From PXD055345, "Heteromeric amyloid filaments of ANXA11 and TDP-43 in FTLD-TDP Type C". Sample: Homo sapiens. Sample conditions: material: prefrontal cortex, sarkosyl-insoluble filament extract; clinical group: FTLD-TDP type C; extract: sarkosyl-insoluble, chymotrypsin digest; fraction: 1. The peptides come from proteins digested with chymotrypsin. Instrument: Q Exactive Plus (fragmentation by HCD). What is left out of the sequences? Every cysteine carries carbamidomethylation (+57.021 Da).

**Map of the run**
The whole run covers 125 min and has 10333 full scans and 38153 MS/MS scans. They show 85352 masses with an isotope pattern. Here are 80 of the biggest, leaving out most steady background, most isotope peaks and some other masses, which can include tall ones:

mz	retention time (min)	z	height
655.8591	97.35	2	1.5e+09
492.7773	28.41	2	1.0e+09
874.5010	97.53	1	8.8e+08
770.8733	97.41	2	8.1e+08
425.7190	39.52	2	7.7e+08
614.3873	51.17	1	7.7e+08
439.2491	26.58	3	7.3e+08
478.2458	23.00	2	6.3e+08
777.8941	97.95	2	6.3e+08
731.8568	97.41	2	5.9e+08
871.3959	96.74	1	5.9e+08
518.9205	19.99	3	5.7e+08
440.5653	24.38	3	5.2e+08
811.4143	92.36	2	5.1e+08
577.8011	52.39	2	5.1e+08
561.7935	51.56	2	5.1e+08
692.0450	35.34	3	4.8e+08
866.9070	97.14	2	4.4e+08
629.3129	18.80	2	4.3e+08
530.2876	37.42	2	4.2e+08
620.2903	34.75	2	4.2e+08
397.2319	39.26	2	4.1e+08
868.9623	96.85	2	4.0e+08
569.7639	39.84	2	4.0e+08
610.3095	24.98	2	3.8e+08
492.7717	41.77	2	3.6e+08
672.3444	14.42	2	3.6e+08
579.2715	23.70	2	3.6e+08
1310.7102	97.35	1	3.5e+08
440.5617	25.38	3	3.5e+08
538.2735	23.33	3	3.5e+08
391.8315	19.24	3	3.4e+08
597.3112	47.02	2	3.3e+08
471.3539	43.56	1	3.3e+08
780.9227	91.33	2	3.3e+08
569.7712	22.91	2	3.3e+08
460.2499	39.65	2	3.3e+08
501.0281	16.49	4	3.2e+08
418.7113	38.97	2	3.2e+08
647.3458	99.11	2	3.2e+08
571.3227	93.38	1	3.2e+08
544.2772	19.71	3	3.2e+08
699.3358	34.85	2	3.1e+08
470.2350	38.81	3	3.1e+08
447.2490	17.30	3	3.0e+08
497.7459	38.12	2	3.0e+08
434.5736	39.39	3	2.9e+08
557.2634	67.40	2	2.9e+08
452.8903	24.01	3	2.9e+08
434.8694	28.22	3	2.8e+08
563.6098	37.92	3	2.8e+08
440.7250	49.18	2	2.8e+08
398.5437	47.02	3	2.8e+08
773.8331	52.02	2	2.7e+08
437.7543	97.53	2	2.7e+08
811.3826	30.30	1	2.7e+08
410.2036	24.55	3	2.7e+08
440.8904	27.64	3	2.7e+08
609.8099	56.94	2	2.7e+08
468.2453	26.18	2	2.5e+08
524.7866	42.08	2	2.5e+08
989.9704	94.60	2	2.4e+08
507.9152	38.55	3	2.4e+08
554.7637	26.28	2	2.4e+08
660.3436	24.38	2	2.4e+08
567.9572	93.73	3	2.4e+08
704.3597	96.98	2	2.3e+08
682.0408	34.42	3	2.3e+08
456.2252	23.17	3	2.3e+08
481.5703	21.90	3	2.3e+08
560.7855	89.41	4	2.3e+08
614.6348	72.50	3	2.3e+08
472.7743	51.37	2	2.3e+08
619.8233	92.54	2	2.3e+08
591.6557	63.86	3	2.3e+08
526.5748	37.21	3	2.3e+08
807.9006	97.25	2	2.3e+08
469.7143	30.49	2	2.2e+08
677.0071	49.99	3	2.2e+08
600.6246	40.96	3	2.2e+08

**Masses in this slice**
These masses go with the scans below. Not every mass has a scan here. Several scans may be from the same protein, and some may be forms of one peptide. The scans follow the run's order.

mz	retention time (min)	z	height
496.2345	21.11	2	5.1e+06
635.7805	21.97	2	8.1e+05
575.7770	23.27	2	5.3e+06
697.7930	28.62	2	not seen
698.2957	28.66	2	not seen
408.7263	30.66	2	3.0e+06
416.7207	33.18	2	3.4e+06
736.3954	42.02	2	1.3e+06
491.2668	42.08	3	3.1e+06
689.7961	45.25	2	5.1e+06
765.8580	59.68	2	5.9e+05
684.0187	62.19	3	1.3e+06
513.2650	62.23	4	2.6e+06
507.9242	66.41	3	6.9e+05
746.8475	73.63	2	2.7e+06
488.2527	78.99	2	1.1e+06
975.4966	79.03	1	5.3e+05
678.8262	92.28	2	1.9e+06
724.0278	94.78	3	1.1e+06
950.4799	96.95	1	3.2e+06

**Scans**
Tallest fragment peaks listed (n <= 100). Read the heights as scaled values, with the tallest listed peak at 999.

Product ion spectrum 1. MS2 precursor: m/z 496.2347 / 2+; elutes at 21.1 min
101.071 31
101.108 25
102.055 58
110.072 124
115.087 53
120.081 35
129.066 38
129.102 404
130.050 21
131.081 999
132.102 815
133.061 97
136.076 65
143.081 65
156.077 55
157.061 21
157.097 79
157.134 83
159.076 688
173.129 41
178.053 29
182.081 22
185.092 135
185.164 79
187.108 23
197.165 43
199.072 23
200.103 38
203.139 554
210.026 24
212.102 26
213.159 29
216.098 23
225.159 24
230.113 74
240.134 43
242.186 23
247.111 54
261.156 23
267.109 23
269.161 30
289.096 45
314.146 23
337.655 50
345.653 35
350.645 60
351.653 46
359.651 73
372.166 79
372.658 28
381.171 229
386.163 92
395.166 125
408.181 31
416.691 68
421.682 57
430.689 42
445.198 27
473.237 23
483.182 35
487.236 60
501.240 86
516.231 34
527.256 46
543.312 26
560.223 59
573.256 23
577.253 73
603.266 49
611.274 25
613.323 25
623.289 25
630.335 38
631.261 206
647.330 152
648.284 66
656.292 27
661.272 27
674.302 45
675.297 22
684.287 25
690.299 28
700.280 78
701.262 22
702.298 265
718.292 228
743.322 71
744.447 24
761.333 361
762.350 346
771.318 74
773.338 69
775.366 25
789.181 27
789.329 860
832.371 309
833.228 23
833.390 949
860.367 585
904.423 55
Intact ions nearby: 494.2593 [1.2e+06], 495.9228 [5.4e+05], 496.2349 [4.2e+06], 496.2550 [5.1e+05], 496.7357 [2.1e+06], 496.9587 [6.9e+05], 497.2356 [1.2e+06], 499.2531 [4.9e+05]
Ion assignments: 132.102 = y1, 203.139 = y2, 647.330 = y6, 762.350 = y7, 833.390 = y8, 904.423 = y9, 159.076 = b2, 230.113 = b3, 501.240 = b5, 661.272 = b6, 718.292 = b7, 359.651 = b7(2+), 789.329 = b8, 395.166 = b8(2+), 860.367 = b9, 430.689 = b9(2+), 212.102 = b3-H2O, 700.280 = b7-H2O, 701.262 = b7-NH3, 350.645 = b7-H2O(2+), 771.318 = b8-H2O, 386.163 = b8-H2O(2+), 421.682 = b9-H2O(2+), 131.081 = a2, 690.299 = a7, 761.333 = a8, 832.371 = a9, 101.071 = internal-GA-CO, 115.087 = internal-AA-CO, 129.066 = internal-GA, 143.081 = internal-AA, 200.103 = internal-GAA, 289.096 = internal-CGA, 445.198 = internal-RCGA
Proposed peptide: SAADRCGAAL, near certain, 99%
From: DNA-dependent protein kinase catalytic subunit (PRKDC, P78527)

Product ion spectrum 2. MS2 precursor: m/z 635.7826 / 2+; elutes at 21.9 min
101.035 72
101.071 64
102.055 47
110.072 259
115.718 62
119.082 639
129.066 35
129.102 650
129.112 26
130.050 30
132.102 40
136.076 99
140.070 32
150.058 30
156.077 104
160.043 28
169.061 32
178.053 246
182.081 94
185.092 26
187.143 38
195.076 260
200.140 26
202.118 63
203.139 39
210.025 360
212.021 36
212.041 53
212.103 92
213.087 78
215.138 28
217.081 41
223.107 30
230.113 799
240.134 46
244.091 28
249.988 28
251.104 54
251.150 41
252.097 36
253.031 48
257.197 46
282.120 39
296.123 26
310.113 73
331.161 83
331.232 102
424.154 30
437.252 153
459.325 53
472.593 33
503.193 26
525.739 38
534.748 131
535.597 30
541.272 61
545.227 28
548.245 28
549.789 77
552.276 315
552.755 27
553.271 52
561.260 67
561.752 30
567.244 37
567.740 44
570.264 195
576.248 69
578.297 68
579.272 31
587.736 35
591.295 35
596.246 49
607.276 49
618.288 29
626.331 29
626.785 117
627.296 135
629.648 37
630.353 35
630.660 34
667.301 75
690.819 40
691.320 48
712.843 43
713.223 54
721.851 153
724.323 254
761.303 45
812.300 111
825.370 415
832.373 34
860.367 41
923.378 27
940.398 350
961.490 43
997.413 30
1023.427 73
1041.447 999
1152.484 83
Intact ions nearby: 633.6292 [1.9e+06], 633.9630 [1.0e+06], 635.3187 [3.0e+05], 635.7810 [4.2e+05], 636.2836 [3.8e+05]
Ion assignments: 182.081 = y1, 437.252 = y3, 552.276 = y4, 667.301 = y5, 724.323 = y6, 825.370 = y7, 940.398 = y8, 1041.447 = y9, 230.113 = b2, 331.161 = b3, 923.378 = y8-NH3, 1023.427 = y9-H2O, 1152.484 = y10-NH3, 576.248 = y10-H2O(2+), 212.103 = b2-H2O, 213.087 = b2-NH3, 202.118 = a2, 217.081 = internal-TD, 101.071 = Q immonium, 129.112 = R immonium, 136.076 = Y immonium
Proposed peptide: TQTDTGDDRVY, near certain, 99%
From: DNA-dependent protein kinase catalytic subunit (PRKDC, P78527)

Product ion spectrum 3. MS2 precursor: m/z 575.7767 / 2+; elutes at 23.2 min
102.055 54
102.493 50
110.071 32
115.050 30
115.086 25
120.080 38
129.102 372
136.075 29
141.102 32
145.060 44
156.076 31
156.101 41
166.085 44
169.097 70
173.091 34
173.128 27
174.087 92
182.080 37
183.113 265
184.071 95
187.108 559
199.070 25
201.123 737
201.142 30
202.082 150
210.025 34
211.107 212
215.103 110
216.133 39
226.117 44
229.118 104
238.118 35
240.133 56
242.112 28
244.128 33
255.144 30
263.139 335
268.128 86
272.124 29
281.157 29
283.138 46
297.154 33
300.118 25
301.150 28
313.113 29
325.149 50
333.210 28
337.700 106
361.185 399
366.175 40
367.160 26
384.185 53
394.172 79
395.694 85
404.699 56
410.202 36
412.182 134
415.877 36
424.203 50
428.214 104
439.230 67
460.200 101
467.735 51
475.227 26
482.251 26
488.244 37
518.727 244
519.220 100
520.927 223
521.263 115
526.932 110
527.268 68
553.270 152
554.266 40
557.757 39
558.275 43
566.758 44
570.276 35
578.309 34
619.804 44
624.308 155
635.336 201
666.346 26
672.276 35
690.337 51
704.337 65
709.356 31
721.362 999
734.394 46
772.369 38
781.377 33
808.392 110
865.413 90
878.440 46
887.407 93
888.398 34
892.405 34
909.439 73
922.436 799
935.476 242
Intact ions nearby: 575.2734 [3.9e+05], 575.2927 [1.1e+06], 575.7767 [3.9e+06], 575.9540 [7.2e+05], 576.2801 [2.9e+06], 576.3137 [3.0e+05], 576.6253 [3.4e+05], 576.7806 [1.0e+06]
Ion assignments: 182.080 = y1, 439.230 = y3, 553.270 = y4, 624.308 = y5, 721.362 = y6, 361.185 = y6(2+), 808.392 = y7, 404.699 = y7(2+), 865.413 = y8, 922.436 = y9, 229.118 = b2, 704.337 = y6-NH3, 395.694 = y7-H2O(2+), 424.203 = y8-H2O(2+), 211.107 = b2-H2O, 268.128 = b3-H2O, 325.149 = b4-H2O, 412.182 = b5-H2O, 102.055 = a1, 201.123 = a2, 115.050 = internal-GG, 141.102 = internal-PA-CO, 145.060 = internal-GS, 169.097 = internal-PA, 184.071 = internal-GGS-H2O, 202.082 = internal-GGS, 242.112 = internal-GSP, 283.138 = internal-PAN, 301.150 = internal-VGGS, 384.185 = internal-PANT, 136.075 = Y immonium
Proposed peptide: EVGGSPANTRY, near certain, 99%
From: Protein phosphatase 3 catalytic subunit alpha (PPP3CA, Q08209) (or a close relative)

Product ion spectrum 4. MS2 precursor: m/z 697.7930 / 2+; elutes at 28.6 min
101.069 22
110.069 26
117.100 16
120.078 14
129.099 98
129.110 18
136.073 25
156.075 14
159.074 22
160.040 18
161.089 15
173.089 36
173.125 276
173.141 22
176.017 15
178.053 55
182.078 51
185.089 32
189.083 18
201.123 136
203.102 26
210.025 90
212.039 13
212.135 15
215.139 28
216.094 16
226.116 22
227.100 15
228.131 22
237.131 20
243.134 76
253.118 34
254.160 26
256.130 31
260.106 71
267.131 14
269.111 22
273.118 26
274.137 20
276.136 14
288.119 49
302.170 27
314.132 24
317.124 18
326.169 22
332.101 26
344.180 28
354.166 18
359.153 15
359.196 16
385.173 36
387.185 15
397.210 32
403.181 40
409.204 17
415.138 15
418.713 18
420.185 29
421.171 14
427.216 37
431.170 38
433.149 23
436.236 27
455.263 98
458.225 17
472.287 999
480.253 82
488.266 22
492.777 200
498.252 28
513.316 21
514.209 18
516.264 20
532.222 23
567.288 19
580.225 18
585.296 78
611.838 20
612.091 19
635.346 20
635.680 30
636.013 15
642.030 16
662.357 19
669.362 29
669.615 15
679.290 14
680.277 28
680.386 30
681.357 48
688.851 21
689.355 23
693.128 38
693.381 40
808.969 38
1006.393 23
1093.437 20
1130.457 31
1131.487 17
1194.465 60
Ion assignments: 182.078 = y1, 269.111 = y2, 397.210 = y3, 1006.393 = y8, 1093.437 = y9, 1194.465 = y10, 201.123 = b2, 302.170 = b3, 458.225 = b5-H2O, 173.125 = a2, 136.073 = Y immonium
Proposed peptide: TVTSSDEM(ox)MKSY, toss-up, 55%; or TVTSSDEMM(ox)KSY, toss-up, 45%
The site of the modification is ambiguous.
From: DNA-dependent protein kinase catalytic subunit (PRKDC, P78527)

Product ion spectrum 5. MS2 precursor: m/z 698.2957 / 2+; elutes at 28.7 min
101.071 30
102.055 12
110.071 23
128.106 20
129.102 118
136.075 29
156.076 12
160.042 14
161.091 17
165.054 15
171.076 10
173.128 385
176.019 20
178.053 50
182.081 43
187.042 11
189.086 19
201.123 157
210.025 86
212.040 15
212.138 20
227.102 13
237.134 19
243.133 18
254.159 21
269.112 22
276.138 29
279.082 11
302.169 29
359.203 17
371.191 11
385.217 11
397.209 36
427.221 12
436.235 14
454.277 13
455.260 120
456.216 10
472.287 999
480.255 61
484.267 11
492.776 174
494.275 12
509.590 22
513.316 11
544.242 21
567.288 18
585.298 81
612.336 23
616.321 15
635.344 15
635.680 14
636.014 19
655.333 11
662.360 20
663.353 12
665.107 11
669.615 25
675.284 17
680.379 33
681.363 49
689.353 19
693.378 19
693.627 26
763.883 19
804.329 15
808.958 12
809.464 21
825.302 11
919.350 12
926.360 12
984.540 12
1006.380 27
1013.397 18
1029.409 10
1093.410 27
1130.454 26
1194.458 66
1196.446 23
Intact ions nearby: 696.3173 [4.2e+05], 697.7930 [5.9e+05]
Ion assignments: 182.081 = y1, 269.112 = y2, 397.209 = y3, 544.242 = y4, 675.284 = y5, 804.329 = y6, 919.350 = y7, 1006.380 = y8, 1093.410 = y9, 1194.458 = y10, 201.123 = b2, 302.169 = b3, 371.191 = b4-H2O, 173.128 = a2, 102.055 = E immonium, 136.075 = Y immonium
Proposed peptide: TVTSSDEMM(ox)KSY via the M+1 peak, very likely, 95%; or TVTSSDEM(ox)MKSY via the M+1 peak, long shot, 5%
The site of the modification is ambiguous.
From: DNA-dependent protein kinase catalytic subunit (PRKDC, P78527)

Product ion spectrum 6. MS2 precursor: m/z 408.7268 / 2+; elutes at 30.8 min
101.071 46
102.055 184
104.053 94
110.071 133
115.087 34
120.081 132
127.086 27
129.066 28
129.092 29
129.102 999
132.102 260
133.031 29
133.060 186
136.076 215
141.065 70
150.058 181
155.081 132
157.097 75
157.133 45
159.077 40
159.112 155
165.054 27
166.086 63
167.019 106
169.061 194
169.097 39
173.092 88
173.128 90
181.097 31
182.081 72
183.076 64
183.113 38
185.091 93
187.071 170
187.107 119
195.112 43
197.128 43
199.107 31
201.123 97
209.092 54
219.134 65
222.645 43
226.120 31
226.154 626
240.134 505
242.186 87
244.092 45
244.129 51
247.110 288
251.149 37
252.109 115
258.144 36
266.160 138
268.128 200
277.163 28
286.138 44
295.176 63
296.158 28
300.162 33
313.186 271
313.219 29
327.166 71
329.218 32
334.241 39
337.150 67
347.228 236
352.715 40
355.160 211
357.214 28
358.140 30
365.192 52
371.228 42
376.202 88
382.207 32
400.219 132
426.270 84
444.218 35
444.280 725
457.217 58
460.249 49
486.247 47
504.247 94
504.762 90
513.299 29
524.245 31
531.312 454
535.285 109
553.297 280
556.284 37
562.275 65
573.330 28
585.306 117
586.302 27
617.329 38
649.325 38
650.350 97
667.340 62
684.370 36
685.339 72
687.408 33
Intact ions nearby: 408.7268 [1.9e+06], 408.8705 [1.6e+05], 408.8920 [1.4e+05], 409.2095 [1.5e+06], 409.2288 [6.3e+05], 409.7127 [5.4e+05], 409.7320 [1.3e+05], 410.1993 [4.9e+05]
Ion assignments: 132.102 = y1, 219.134 = y2, 347.228 = y3, 444.280 = y4, 222.645 = y4(2+), 531.312 = y5, 266.160 = y5(2+), 687.408 = y7, 187.071 = b2, 286.138 = b3, 201.123 = y2-H2O, 329.218 = y3-H2O, 426.270 = y4-H2O, 513.299 = y5-H2O, 169.061 = b2-H2O, 268.128 = b3-H2O, 355.160 = b4-H2O, 667.340 = b7-H2O, 102.055 = a1, 159.077 = a2, 258.144 = a3, 226.120 = internal-GVS-H2O, 244.129 = internal-GVS, 295.176 = internal-SPK-H2O, 313.186 = internal-SPK, 400.219 = internal-SPKS
Proposed peptide: EGVSPKSL, near certain, 99%
From: DNA-dependent protein kinase catalytic subunit (PRKDC, P78527)

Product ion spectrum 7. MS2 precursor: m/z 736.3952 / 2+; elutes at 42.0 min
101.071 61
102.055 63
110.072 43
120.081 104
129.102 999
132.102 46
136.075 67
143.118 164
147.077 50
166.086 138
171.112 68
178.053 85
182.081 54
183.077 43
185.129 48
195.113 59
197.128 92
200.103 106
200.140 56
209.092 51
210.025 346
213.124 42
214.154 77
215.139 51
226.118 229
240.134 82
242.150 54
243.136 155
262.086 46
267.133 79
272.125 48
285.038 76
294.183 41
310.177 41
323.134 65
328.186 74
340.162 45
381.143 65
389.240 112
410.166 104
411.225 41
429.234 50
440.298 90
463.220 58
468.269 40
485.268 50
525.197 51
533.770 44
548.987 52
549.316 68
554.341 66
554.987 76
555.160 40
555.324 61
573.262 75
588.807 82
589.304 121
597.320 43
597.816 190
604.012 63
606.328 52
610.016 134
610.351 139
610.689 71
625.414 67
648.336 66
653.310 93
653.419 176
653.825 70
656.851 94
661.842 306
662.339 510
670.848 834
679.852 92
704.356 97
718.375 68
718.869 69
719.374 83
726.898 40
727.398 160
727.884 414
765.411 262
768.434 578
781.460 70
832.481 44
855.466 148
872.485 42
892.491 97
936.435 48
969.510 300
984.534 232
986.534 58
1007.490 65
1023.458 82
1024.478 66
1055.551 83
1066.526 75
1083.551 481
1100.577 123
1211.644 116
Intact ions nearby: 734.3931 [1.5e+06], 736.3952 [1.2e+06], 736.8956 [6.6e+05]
Ion assignments: 132.102 = y1, 389.240 = y3, 704.356 = y6, 171.112 = b2, 440.298 = b4, 554.341 = b5, 768.434 = b7, 855.466 = b8, 969.510 = b9, 1083.551 = b10, 1211.644 = b11, 606.328 = b11(2+), 670.848 = b12(2+), 243.136 = y2-H2O, 485.268 = y4-H2O, 1066.526 = b10-NH3, 533.770 = b10-NH3(2+), 597.320 = b11-H2O(2+), 597.816 = b11-NH3(2+), 661.842 = b12-H2O(2+), 662.339 = b12-NH3(2+), 143.118 = a2, 1055.551 = a10, 727.398 = prec-H2O(2+), 727.884 = prec-NH3(2+), 102.055 = E immonium
Proposed peptide: GIIRNVDSNNKEL, near certain, 99%
From: DNA-dependent protein kinase catalytic subunit (PRKDC, P78527)

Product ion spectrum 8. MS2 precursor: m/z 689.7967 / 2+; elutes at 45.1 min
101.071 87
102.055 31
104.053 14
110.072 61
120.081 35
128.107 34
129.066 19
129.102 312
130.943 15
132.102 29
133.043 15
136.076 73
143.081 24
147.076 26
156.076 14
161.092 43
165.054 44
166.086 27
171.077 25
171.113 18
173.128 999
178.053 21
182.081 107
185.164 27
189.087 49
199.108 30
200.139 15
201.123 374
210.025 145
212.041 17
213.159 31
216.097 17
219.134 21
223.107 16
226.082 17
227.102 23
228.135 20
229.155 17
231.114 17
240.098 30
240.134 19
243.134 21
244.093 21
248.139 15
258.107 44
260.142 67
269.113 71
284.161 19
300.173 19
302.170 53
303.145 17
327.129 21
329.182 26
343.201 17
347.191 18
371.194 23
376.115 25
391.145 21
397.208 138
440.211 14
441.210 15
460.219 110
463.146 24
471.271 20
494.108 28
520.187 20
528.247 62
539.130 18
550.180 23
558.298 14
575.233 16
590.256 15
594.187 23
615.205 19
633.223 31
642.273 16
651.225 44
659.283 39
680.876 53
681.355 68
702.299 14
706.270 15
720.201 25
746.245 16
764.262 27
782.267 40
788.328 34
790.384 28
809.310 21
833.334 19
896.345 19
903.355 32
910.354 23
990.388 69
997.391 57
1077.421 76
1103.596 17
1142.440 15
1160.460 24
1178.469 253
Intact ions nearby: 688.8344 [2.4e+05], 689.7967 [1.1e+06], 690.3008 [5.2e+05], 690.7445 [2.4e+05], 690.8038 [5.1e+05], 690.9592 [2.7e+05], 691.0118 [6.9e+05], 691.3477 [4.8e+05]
Ion assignments: 182.081 = y1, 269.113 = y2, 397.208 = y3, 528.247 = y4, 659.283 = y5, 788.328 = y6, 903.355 = y7, 990.388 = y8, 1077.421 = y9, 1178.469 = y10, 201.123 = b2, 302.170 = b3, 1160.460 = y10-H2O, 284.161 = b3-H2O, 371.194 = b4-H2O, 702.299 = b7-H2O, 833.334 = b8-H2O, 590.256 = b11-H2O(2+), 173.128 = a2, 161.092 = internal-TS-CO, 171.077 = internal-TS-H2O, 189.087 = internal-TS, 260.142 = internal-MK, 376.115 = internal-DEM, 391.145 = internal-TSSD, 463.146 = internal-SDEM, 102.055 = E immonium, 104.053 = M immonium, 136.076 = Y immonium
Proposed peptide: TVTSSDEMMKSY, near certain, 99%
From: DNA-dependent protein kinase catalytic subunit (PRKDC, P78527)

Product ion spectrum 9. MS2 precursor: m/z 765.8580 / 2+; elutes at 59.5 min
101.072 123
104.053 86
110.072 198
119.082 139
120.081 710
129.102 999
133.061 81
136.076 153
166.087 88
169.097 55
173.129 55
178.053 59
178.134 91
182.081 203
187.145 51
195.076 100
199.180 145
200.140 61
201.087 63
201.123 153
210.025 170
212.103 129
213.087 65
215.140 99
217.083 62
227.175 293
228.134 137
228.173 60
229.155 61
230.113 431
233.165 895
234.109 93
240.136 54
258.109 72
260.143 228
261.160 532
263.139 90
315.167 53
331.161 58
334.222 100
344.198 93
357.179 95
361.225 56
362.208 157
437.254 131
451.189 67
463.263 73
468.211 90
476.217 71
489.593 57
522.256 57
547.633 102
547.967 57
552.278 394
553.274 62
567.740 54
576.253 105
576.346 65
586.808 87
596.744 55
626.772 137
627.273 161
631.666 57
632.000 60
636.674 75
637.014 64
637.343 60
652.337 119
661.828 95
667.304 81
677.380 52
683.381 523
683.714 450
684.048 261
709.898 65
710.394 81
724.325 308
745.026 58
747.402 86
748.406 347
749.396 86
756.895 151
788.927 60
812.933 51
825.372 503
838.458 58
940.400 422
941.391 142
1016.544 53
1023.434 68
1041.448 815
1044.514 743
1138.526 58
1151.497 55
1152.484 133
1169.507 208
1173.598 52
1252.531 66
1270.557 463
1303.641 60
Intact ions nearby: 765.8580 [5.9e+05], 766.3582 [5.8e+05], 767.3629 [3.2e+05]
Compared with scan 2, the neutral mass is about 260.15 Da heavier. The peaks in common include that scan's y1, y3, y4, y5, y6, y7, y8 and y9.
Ion assignments: 182.081 = y1, 437.254 = y3, 552.278 = y4, 667.304 = y5, 724.325 = y6, 825.372 = y7, 940.400 = y8, 1041.448 = y9, 1169.507 = y10, 1270.557 = y11, 261.160 = b2, 362.208 = b3, 263.139 = y2-H2O, 1023.434 = y9-H2O, 1151.497 = y10-H2O, 1152.484 = y10-NH3, 576.253 = y10-H2O(2+), 626.772 = y11-H2O(2+), 627.273 = y11-NH3(2+), 344.198 = b3-H2O, 233.165 = a2, 187.145 = internal-LT-CO, 212.103 = internal-TQ-H2O, 215.140 = internal-LT, 217.083 = internal-TD, 230.113 = internal-TQ, 331.161 = internal-TQT, 101.072 = Q immonium, 120.081 = F immonium, 136.076 = Y immonium
Proposed peptide: FLTQTDTGDDRVY, near certain, 99%
From: DNA-dependent protein kinase catalytic subunit (PRKDC, P78527)

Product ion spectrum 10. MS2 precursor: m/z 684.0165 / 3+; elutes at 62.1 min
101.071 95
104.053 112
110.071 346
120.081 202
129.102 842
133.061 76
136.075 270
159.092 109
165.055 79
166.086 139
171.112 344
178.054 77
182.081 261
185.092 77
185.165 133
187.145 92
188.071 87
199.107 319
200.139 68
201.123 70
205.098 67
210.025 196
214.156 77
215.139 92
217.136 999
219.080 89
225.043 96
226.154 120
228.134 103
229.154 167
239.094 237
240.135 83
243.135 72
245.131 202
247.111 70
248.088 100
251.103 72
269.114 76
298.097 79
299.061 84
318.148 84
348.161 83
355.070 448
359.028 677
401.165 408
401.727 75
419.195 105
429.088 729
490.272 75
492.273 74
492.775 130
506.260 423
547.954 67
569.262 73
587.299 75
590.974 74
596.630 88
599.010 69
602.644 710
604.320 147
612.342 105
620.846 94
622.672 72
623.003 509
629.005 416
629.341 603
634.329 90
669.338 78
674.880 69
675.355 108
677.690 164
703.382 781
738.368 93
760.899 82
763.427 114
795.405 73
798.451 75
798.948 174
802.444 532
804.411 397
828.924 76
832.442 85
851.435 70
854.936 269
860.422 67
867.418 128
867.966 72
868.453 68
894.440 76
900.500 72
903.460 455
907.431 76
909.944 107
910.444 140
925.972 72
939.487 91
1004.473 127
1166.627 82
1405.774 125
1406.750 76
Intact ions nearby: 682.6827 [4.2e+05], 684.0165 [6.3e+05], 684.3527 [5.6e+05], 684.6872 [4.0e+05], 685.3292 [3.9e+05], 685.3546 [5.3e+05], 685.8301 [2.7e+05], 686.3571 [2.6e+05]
Ion assignments: 166.086 = y1, 506.260 = y4, 802.444 = y7, 401.727 = y7(2+), 1166.627 = y10, 703.382 = y13(2+), 760.899 = y14(2+), 804.411 = y15(2+), 854.936 = y16(2+), 903.460 = y17(2+), 602.644 = y17(3+), 245.131 = b2, 795.405 = y15-H2O(2+), 217.136 = a2, 240.135 = internal-PAA, 401.165 = internal-PTSD, 604.320 = internal-PAANLH, 104.053 = M immonium, 110.071 = H immonium, 120.081 = F immonium
Proposed peptide: MIPTSDPAANLHPAKPKDF, near certain, 99%
From: DNA-dependent protein kinase catalytic subunit (PRKDC, P78527)

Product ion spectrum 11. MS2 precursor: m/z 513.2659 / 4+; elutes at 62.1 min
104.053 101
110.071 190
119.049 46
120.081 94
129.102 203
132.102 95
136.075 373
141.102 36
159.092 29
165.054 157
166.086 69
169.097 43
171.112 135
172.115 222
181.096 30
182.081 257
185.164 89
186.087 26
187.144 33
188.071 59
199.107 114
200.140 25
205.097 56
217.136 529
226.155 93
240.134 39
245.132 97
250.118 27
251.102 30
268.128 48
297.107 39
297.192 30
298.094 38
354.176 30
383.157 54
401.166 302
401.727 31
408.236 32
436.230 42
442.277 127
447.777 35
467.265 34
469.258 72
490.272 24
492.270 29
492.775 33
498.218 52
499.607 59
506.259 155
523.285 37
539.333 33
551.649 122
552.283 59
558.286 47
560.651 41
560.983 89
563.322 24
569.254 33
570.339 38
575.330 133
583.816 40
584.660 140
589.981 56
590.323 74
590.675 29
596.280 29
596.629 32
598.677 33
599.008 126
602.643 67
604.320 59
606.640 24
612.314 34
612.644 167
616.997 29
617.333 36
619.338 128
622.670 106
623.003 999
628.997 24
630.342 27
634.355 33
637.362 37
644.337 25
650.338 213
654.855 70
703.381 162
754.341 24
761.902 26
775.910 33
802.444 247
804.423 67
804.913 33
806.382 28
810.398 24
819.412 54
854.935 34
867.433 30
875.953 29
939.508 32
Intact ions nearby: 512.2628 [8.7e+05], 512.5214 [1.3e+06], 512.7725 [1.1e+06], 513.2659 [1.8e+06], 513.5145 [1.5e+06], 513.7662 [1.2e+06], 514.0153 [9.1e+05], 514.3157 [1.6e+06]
The same neutral mass as scan 10, in a different charge state and at about the same time. The peaks in common include that scan's b2, y1, y4, y7, y7(2+), y13(2+), y16(2+) and y17(3+).
Ion assignments: 166.086 = y1, 506.259 = y4, 634.355 = y5, 802.444 = y7, 401.727 = y7(2+), 939.508 = y8, 583.816 = y10(2+), 619.338 = y11(2+), 654.855 = y12(2+), 703.381 = y13(2+), 469.258 = y13(3+), 854.935 = y16(2+), 602.643 = y17(3+), 245.132 = b2, 628.997 = b18(3+), 617.333 = y5-NH3, 217.136 = a2, 240.134 = internal-PAA, 297.192 = internal-PAK, 354.176 = internal-PAAN, 401.166 = internal-PTSD, 436.230 = internal-ANLH, 498.218 = internal-PTSDP, 569.254 = internal-PTSDPA, 604.320 = internal-PAANLH, 637.362 = internal-PAKPKD, 104.053 = M immonium, 110.071 = H immonium, 120.081 = F immonium
Proposed peptide: MIPTSDPAANLHPAKPKDF, near certain, 99%
From: DNA-dependent protein kinase catalytic subunit (PRKDC, P78527)

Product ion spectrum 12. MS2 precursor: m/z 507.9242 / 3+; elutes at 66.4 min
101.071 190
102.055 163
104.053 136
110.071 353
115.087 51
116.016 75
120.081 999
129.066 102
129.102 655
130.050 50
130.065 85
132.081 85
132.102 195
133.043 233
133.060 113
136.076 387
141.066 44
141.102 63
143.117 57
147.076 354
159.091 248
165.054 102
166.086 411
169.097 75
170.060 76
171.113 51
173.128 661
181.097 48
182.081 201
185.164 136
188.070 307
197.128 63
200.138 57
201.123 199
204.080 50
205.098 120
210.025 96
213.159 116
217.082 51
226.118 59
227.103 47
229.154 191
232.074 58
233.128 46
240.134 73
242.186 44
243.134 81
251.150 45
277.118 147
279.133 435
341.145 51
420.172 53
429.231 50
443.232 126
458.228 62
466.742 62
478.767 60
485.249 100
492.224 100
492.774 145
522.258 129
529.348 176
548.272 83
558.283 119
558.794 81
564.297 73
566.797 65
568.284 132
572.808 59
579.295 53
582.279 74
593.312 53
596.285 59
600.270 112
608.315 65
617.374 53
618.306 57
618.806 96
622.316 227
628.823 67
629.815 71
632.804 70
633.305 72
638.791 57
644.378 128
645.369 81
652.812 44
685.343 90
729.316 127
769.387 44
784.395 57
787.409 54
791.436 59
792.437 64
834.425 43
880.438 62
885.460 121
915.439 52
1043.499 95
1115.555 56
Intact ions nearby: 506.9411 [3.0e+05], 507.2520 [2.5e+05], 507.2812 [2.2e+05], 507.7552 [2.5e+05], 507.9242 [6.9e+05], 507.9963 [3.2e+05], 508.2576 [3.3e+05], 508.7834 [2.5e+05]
Ion assignments: 182.081 = y1, 279.133 = y2, 201.123 = b2, 885.460 = b7, 443.232 = b7(2+), 1115.555 = b9, 558.283 = b9(2+), 622.316 = b10(2+), 652.812 = y10-NH3(2+), 173.128 = a2, 101.071 = Q immonium, 104.053 = M immonium, 110.071 = H immonium, 136.076 = Y immonium
Proposed peptide: SIYIDRHVMQPY, very likely, 90%
From: DNA-dependent protein kinase catalytic subunit (PRKDC, P78527)

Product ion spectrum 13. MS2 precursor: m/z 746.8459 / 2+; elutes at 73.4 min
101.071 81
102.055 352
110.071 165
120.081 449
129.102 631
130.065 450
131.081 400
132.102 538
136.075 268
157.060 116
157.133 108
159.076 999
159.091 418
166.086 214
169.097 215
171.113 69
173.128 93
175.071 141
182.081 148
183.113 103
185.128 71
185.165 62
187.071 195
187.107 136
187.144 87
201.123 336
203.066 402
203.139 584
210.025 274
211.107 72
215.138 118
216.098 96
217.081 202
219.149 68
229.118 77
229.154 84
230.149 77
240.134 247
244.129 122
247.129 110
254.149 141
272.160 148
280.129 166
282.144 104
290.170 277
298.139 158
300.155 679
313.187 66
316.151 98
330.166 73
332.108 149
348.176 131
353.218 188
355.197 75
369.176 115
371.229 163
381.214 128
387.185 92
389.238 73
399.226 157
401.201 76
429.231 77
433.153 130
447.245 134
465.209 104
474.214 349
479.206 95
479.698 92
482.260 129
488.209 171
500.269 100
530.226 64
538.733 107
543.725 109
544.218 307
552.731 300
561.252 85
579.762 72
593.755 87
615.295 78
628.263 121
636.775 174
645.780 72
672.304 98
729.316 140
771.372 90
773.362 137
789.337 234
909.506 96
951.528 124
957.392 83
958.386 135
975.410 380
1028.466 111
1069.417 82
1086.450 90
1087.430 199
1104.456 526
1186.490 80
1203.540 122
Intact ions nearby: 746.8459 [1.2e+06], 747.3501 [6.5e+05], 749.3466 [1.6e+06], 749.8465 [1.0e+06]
Ion assignments: 132.102 = y1, 203.139 = y2, 290.170 = y3, 389.238 = y4, 203.066 = b2, 332.108 = b3, 433.153 = b4, 561.252 = b5, 789.337 = b7, 975.410 = b8, 488.209 = b8(2+), 1104.456 = b9, 552.731 = b9(2+), 645.780 = b11(2+), 185.128 = y2-H2O, 272.160 = y3-H2O, 371.229 = y4-H2O, 500.269 = y5-H2O, 544.218 = b5-NH3, 957.392 = b8-H2O, 958.386 = b8-NH3, 479.206 = b8-H2O(2+), 479.698 = b8-NH3(2+), 1086.450 = b9-H2O, 1087.430 = b9-NH3, 543.725 = b9-H2O(2+), 1186.490 = b10-NH3, 593.755 = b10-NH3(2+), 636.775 = b11-H2O(2+), 175.071 = a2, 298.139 = internal-EVS-H2O, 316.151 = internal-EVS, 387.185 = internal-EVSA, 102.055 = E immonium, 159.091 = W immonium
Proposed peptide: SDETKNNWEVSAL, near certain, 99%
From: DNA-dependent protein kinase catalytic subunit (PRKDC, P78527)

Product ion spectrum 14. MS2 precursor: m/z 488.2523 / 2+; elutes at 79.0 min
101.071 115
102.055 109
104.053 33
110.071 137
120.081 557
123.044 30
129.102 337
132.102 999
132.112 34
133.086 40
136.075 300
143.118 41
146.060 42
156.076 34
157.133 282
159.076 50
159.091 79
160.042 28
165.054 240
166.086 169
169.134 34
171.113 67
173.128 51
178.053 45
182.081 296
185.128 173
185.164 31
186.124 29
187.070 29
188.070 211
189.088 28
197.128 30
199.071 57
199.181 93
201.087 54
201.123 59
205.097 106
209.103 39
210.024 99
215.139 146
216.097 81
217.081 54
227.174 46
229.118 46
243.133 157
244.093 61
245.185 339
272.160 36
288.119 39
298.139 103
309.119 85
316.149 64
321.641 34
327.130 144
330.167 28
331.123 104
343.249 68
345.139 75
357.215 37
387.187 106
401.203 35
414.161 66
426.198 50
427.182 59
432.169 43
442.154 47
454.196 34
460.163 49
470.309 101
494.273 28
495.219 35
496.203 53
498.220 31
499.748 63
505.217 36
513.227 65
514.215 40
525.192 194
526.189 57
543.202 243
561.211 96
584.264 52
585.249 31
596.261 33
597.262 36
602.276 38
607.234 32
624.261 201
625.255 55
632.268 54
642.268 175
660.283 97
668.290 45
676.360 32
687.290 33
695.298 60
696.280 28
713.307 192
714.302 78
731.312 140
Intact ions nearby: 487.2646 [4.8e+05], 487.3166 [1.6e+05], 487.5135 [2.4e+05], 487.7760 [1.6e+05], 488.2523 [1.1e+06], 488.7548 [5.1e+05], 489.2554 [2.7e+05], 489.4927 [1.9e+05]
Ion assignments: 132.102 = y1, 245.185 = y2, 217.081 = b2, 345.139 = b3, 460.163 = b4, 561.211 = b5, 660.283 = b6, 731.312 = b7, 227.174 = y2-H2O, 199.071 = b2-H2O, 327.130 = b3-H2O, 442.154 = b4-H2O, 543.202 = b5-H2O, 642.268 = b6-H2O, 713.307 = b7-H2O, 714.302 = b7-NH3, 102.055 = a1, 189.088 = a2, 432.169 = a4, 272.160 = internal-TVA, 298.139 = internal-DTV-H2O, 316.149 = internal-DTV, 331.123 = internal-SQD, 387.187 = internal-DTVA, 101.071 = Q immonium
Proposed peptide: ESQDTVALL, near certain, 99%
From: DNA-dependent protein kinase catalytic subunit (PRKDC, P78527)

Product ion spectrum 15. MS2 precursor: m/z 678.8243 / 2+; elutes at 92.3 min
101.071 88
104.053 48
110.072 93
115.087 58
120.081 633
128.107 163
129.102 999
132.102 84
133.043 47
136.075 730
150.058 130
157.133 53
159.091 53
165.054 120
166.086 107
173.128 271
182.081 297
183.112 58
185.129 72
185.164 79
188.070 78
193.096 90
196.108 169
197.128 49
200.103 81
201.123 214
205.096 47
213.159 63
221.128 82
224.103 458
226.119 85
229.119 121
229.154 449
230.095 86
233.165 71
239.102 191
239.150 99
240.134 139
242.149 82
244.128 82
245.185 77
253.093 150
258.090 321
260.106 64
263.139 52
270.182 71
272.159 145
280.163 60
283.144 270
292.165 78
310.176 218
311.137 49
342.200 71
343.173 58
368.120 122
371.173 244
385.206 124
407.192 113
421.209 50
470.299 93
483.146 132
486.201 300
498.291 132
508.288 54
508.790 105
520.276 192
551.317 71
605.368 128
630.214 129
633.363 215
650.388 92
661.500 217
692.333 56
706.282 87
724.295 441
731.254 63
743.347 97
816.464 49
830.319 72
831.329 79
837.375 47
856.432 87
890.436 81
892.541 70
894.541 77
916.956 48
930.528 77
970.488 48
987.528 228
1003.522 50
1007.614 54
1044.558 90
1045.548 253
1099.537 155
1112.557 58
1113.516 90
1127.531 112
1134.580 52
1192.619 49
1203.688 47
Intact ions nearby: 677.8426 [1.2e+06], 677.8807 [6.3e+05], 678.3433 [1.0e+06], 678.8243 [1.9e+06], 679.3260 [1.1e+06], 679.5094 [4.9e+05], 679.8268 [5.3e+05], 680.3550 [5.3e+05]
Ion assignments: 182.081 = y1, 239.102 = y2, 724.295 = y6, 837.375 = y7, 292.165 = b2, 407.192 = b3, 520.276 = b4, 633.363 = b5, 890.436 = b7, 1003.522 = b8, 706.282 = y6-H2O, 605.368 = a5, 133.043 = C(cam) immonium, 136.075 = Y immonium
Proposed peptide: YKDILPCLDGY, very likely, 90%
From: DNA-dependent protein kinase catalytic subunit (PRKDC, P78527)

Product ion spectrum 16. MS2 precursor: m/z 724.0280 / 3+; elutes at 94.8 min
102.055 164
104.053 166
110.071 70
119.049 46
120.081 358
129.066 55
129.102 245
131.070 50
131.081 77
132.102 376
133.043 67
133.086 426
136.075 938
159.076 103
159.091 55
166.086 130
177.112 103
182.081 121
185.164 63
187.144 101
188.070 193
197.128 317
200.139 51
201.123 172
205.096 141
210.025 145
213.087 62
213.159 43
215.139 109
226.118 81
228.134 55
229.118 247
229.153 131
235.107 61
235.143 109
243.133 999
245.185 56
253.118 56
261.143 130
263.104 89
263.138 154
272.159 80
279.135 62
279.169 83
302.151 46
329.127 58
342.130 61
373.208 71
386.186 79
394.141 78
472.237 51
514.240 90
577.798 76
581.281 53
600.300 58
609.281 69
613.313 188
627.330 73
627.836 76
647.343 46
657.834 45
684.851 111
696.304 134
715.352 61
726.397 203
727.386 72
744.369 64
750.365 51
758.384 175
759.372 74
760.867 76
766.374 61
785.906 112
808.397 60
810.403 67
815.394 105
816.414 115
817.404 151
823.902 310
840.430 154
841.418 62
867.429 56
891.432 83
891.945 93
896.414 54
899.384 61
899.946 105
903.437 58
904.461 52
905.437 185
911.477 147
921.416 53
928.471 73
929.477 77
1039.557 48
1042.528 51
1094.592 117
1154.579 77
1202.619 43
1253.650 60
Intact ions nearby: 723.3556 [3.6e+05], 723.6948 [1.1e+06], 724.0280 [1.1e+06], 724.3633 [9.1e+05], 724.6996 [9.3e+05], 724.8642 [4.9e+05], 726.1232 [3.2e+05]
Ion assignments: 132.102 = y1, 261.143 = y2, 129.066 = b2, 226.118 = b3, 514.240 = b5, 613.313 = b6, 726.397 = b7, 840.430 = b8, 911.477 = b9, 1039.557 = b10, 1154.579 = b11, 577.798 = b11(2+), 1253.650 = b12, 627.330 = b12(2+), 684.851 = b13(2+), 758.384 = b14(2+), 823.902 = b15(2+), 905.437 = b16(2+), 243.133 = y2-H2O, 815.394 = b15-NH3(2+), 896.414 = b16-H2O(2+), 185.164 = internal-VI-CO, 200.139 = internal-AK, 201.123 = internal-VE-CO, 213.159 = internal-VI, 228.134 = internal-IN, 229.118 = internal-VE, 235.143 = internal-YV-CO, 263.138 = internal-YV, 386.186 = internal-PCK, 394.141 = internal-DFM, 102.055 = E immonium, 104.053 = M immonium, 120.081 = F immonium, 133.043 = C(cam) immonium, 136.075 = Y immonium, 627.836 = b12(2+) 13C
Proposed peptide: AGPCKVINAKDVDFMYVEL via the M+1 peak, near certain, 99%
From: DNA-dependent protein kinase catalytic subunit (PRKDC, P78527)

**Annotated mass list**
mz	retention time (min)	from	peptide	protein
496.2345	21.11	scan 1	SAADRCGAAL	PRKDC
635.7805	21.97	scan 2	TQTDTGDDRVY	PRKDC
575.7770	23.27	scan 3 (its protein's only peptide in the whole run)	EVGGSPANTRY	PPP3CA (or a close relative) (rests on one peptide)
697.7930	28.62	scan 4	TVTSSDEM(ox)MKSY (site uncertain)	PRKDC
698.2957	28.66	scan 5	TVTSSDEMM(ox)KSY via the M+1 peak (site uncertain)	PRKDC
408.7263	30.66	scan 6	EGVSPKSL	PRKDC
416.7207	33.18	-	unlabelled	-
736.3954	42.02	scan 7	GIIRNVDSNNKEL	PRKDC
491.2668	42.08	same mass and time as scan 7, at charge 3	GIIRNVDSNNKEL	PRKDC
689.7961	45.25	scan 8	TVTSSDEMMKSY	PRKDC
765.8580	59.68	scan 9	FLTQTDTGDDRVY	PRKDC
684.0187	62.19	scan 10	MIPTSDPAANLHPAKPKDF	PRKDC
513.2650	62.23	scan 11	MIPTSDPAANLHPAKPKDF	PRKDC
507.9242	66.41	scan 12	SIYIDRHVMQPY	PRKDC
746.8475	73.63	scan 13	SDETKNNWEVSAL	PRKDC
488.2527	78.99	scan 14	ESQDTVALL	PRKDC
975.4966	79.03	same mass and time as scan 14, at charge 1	ESQDTVALL	PRKDC
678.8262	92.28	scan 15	YKDILPCLDGY	PRKDC
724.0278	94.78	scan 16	AGPCKVINAKDVDFMYVEL via the M+1 peak	PRKDC
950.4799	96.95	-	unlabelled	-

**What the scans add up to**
- Scans 1, 2, 4, 5, 6, 7, 8, 9, 10, 11, 12, 13, 14, 15 and 16: 12 peptides of DNA-dependent protein kinase catalytic subunit (PRKDC, P78527). These scans cover residues 20-29, 347-359, 370-388, 396-408, 602-620, 684-691, 777-799, 806-818, 872-883 and 1002-1010 of its 4128 residues.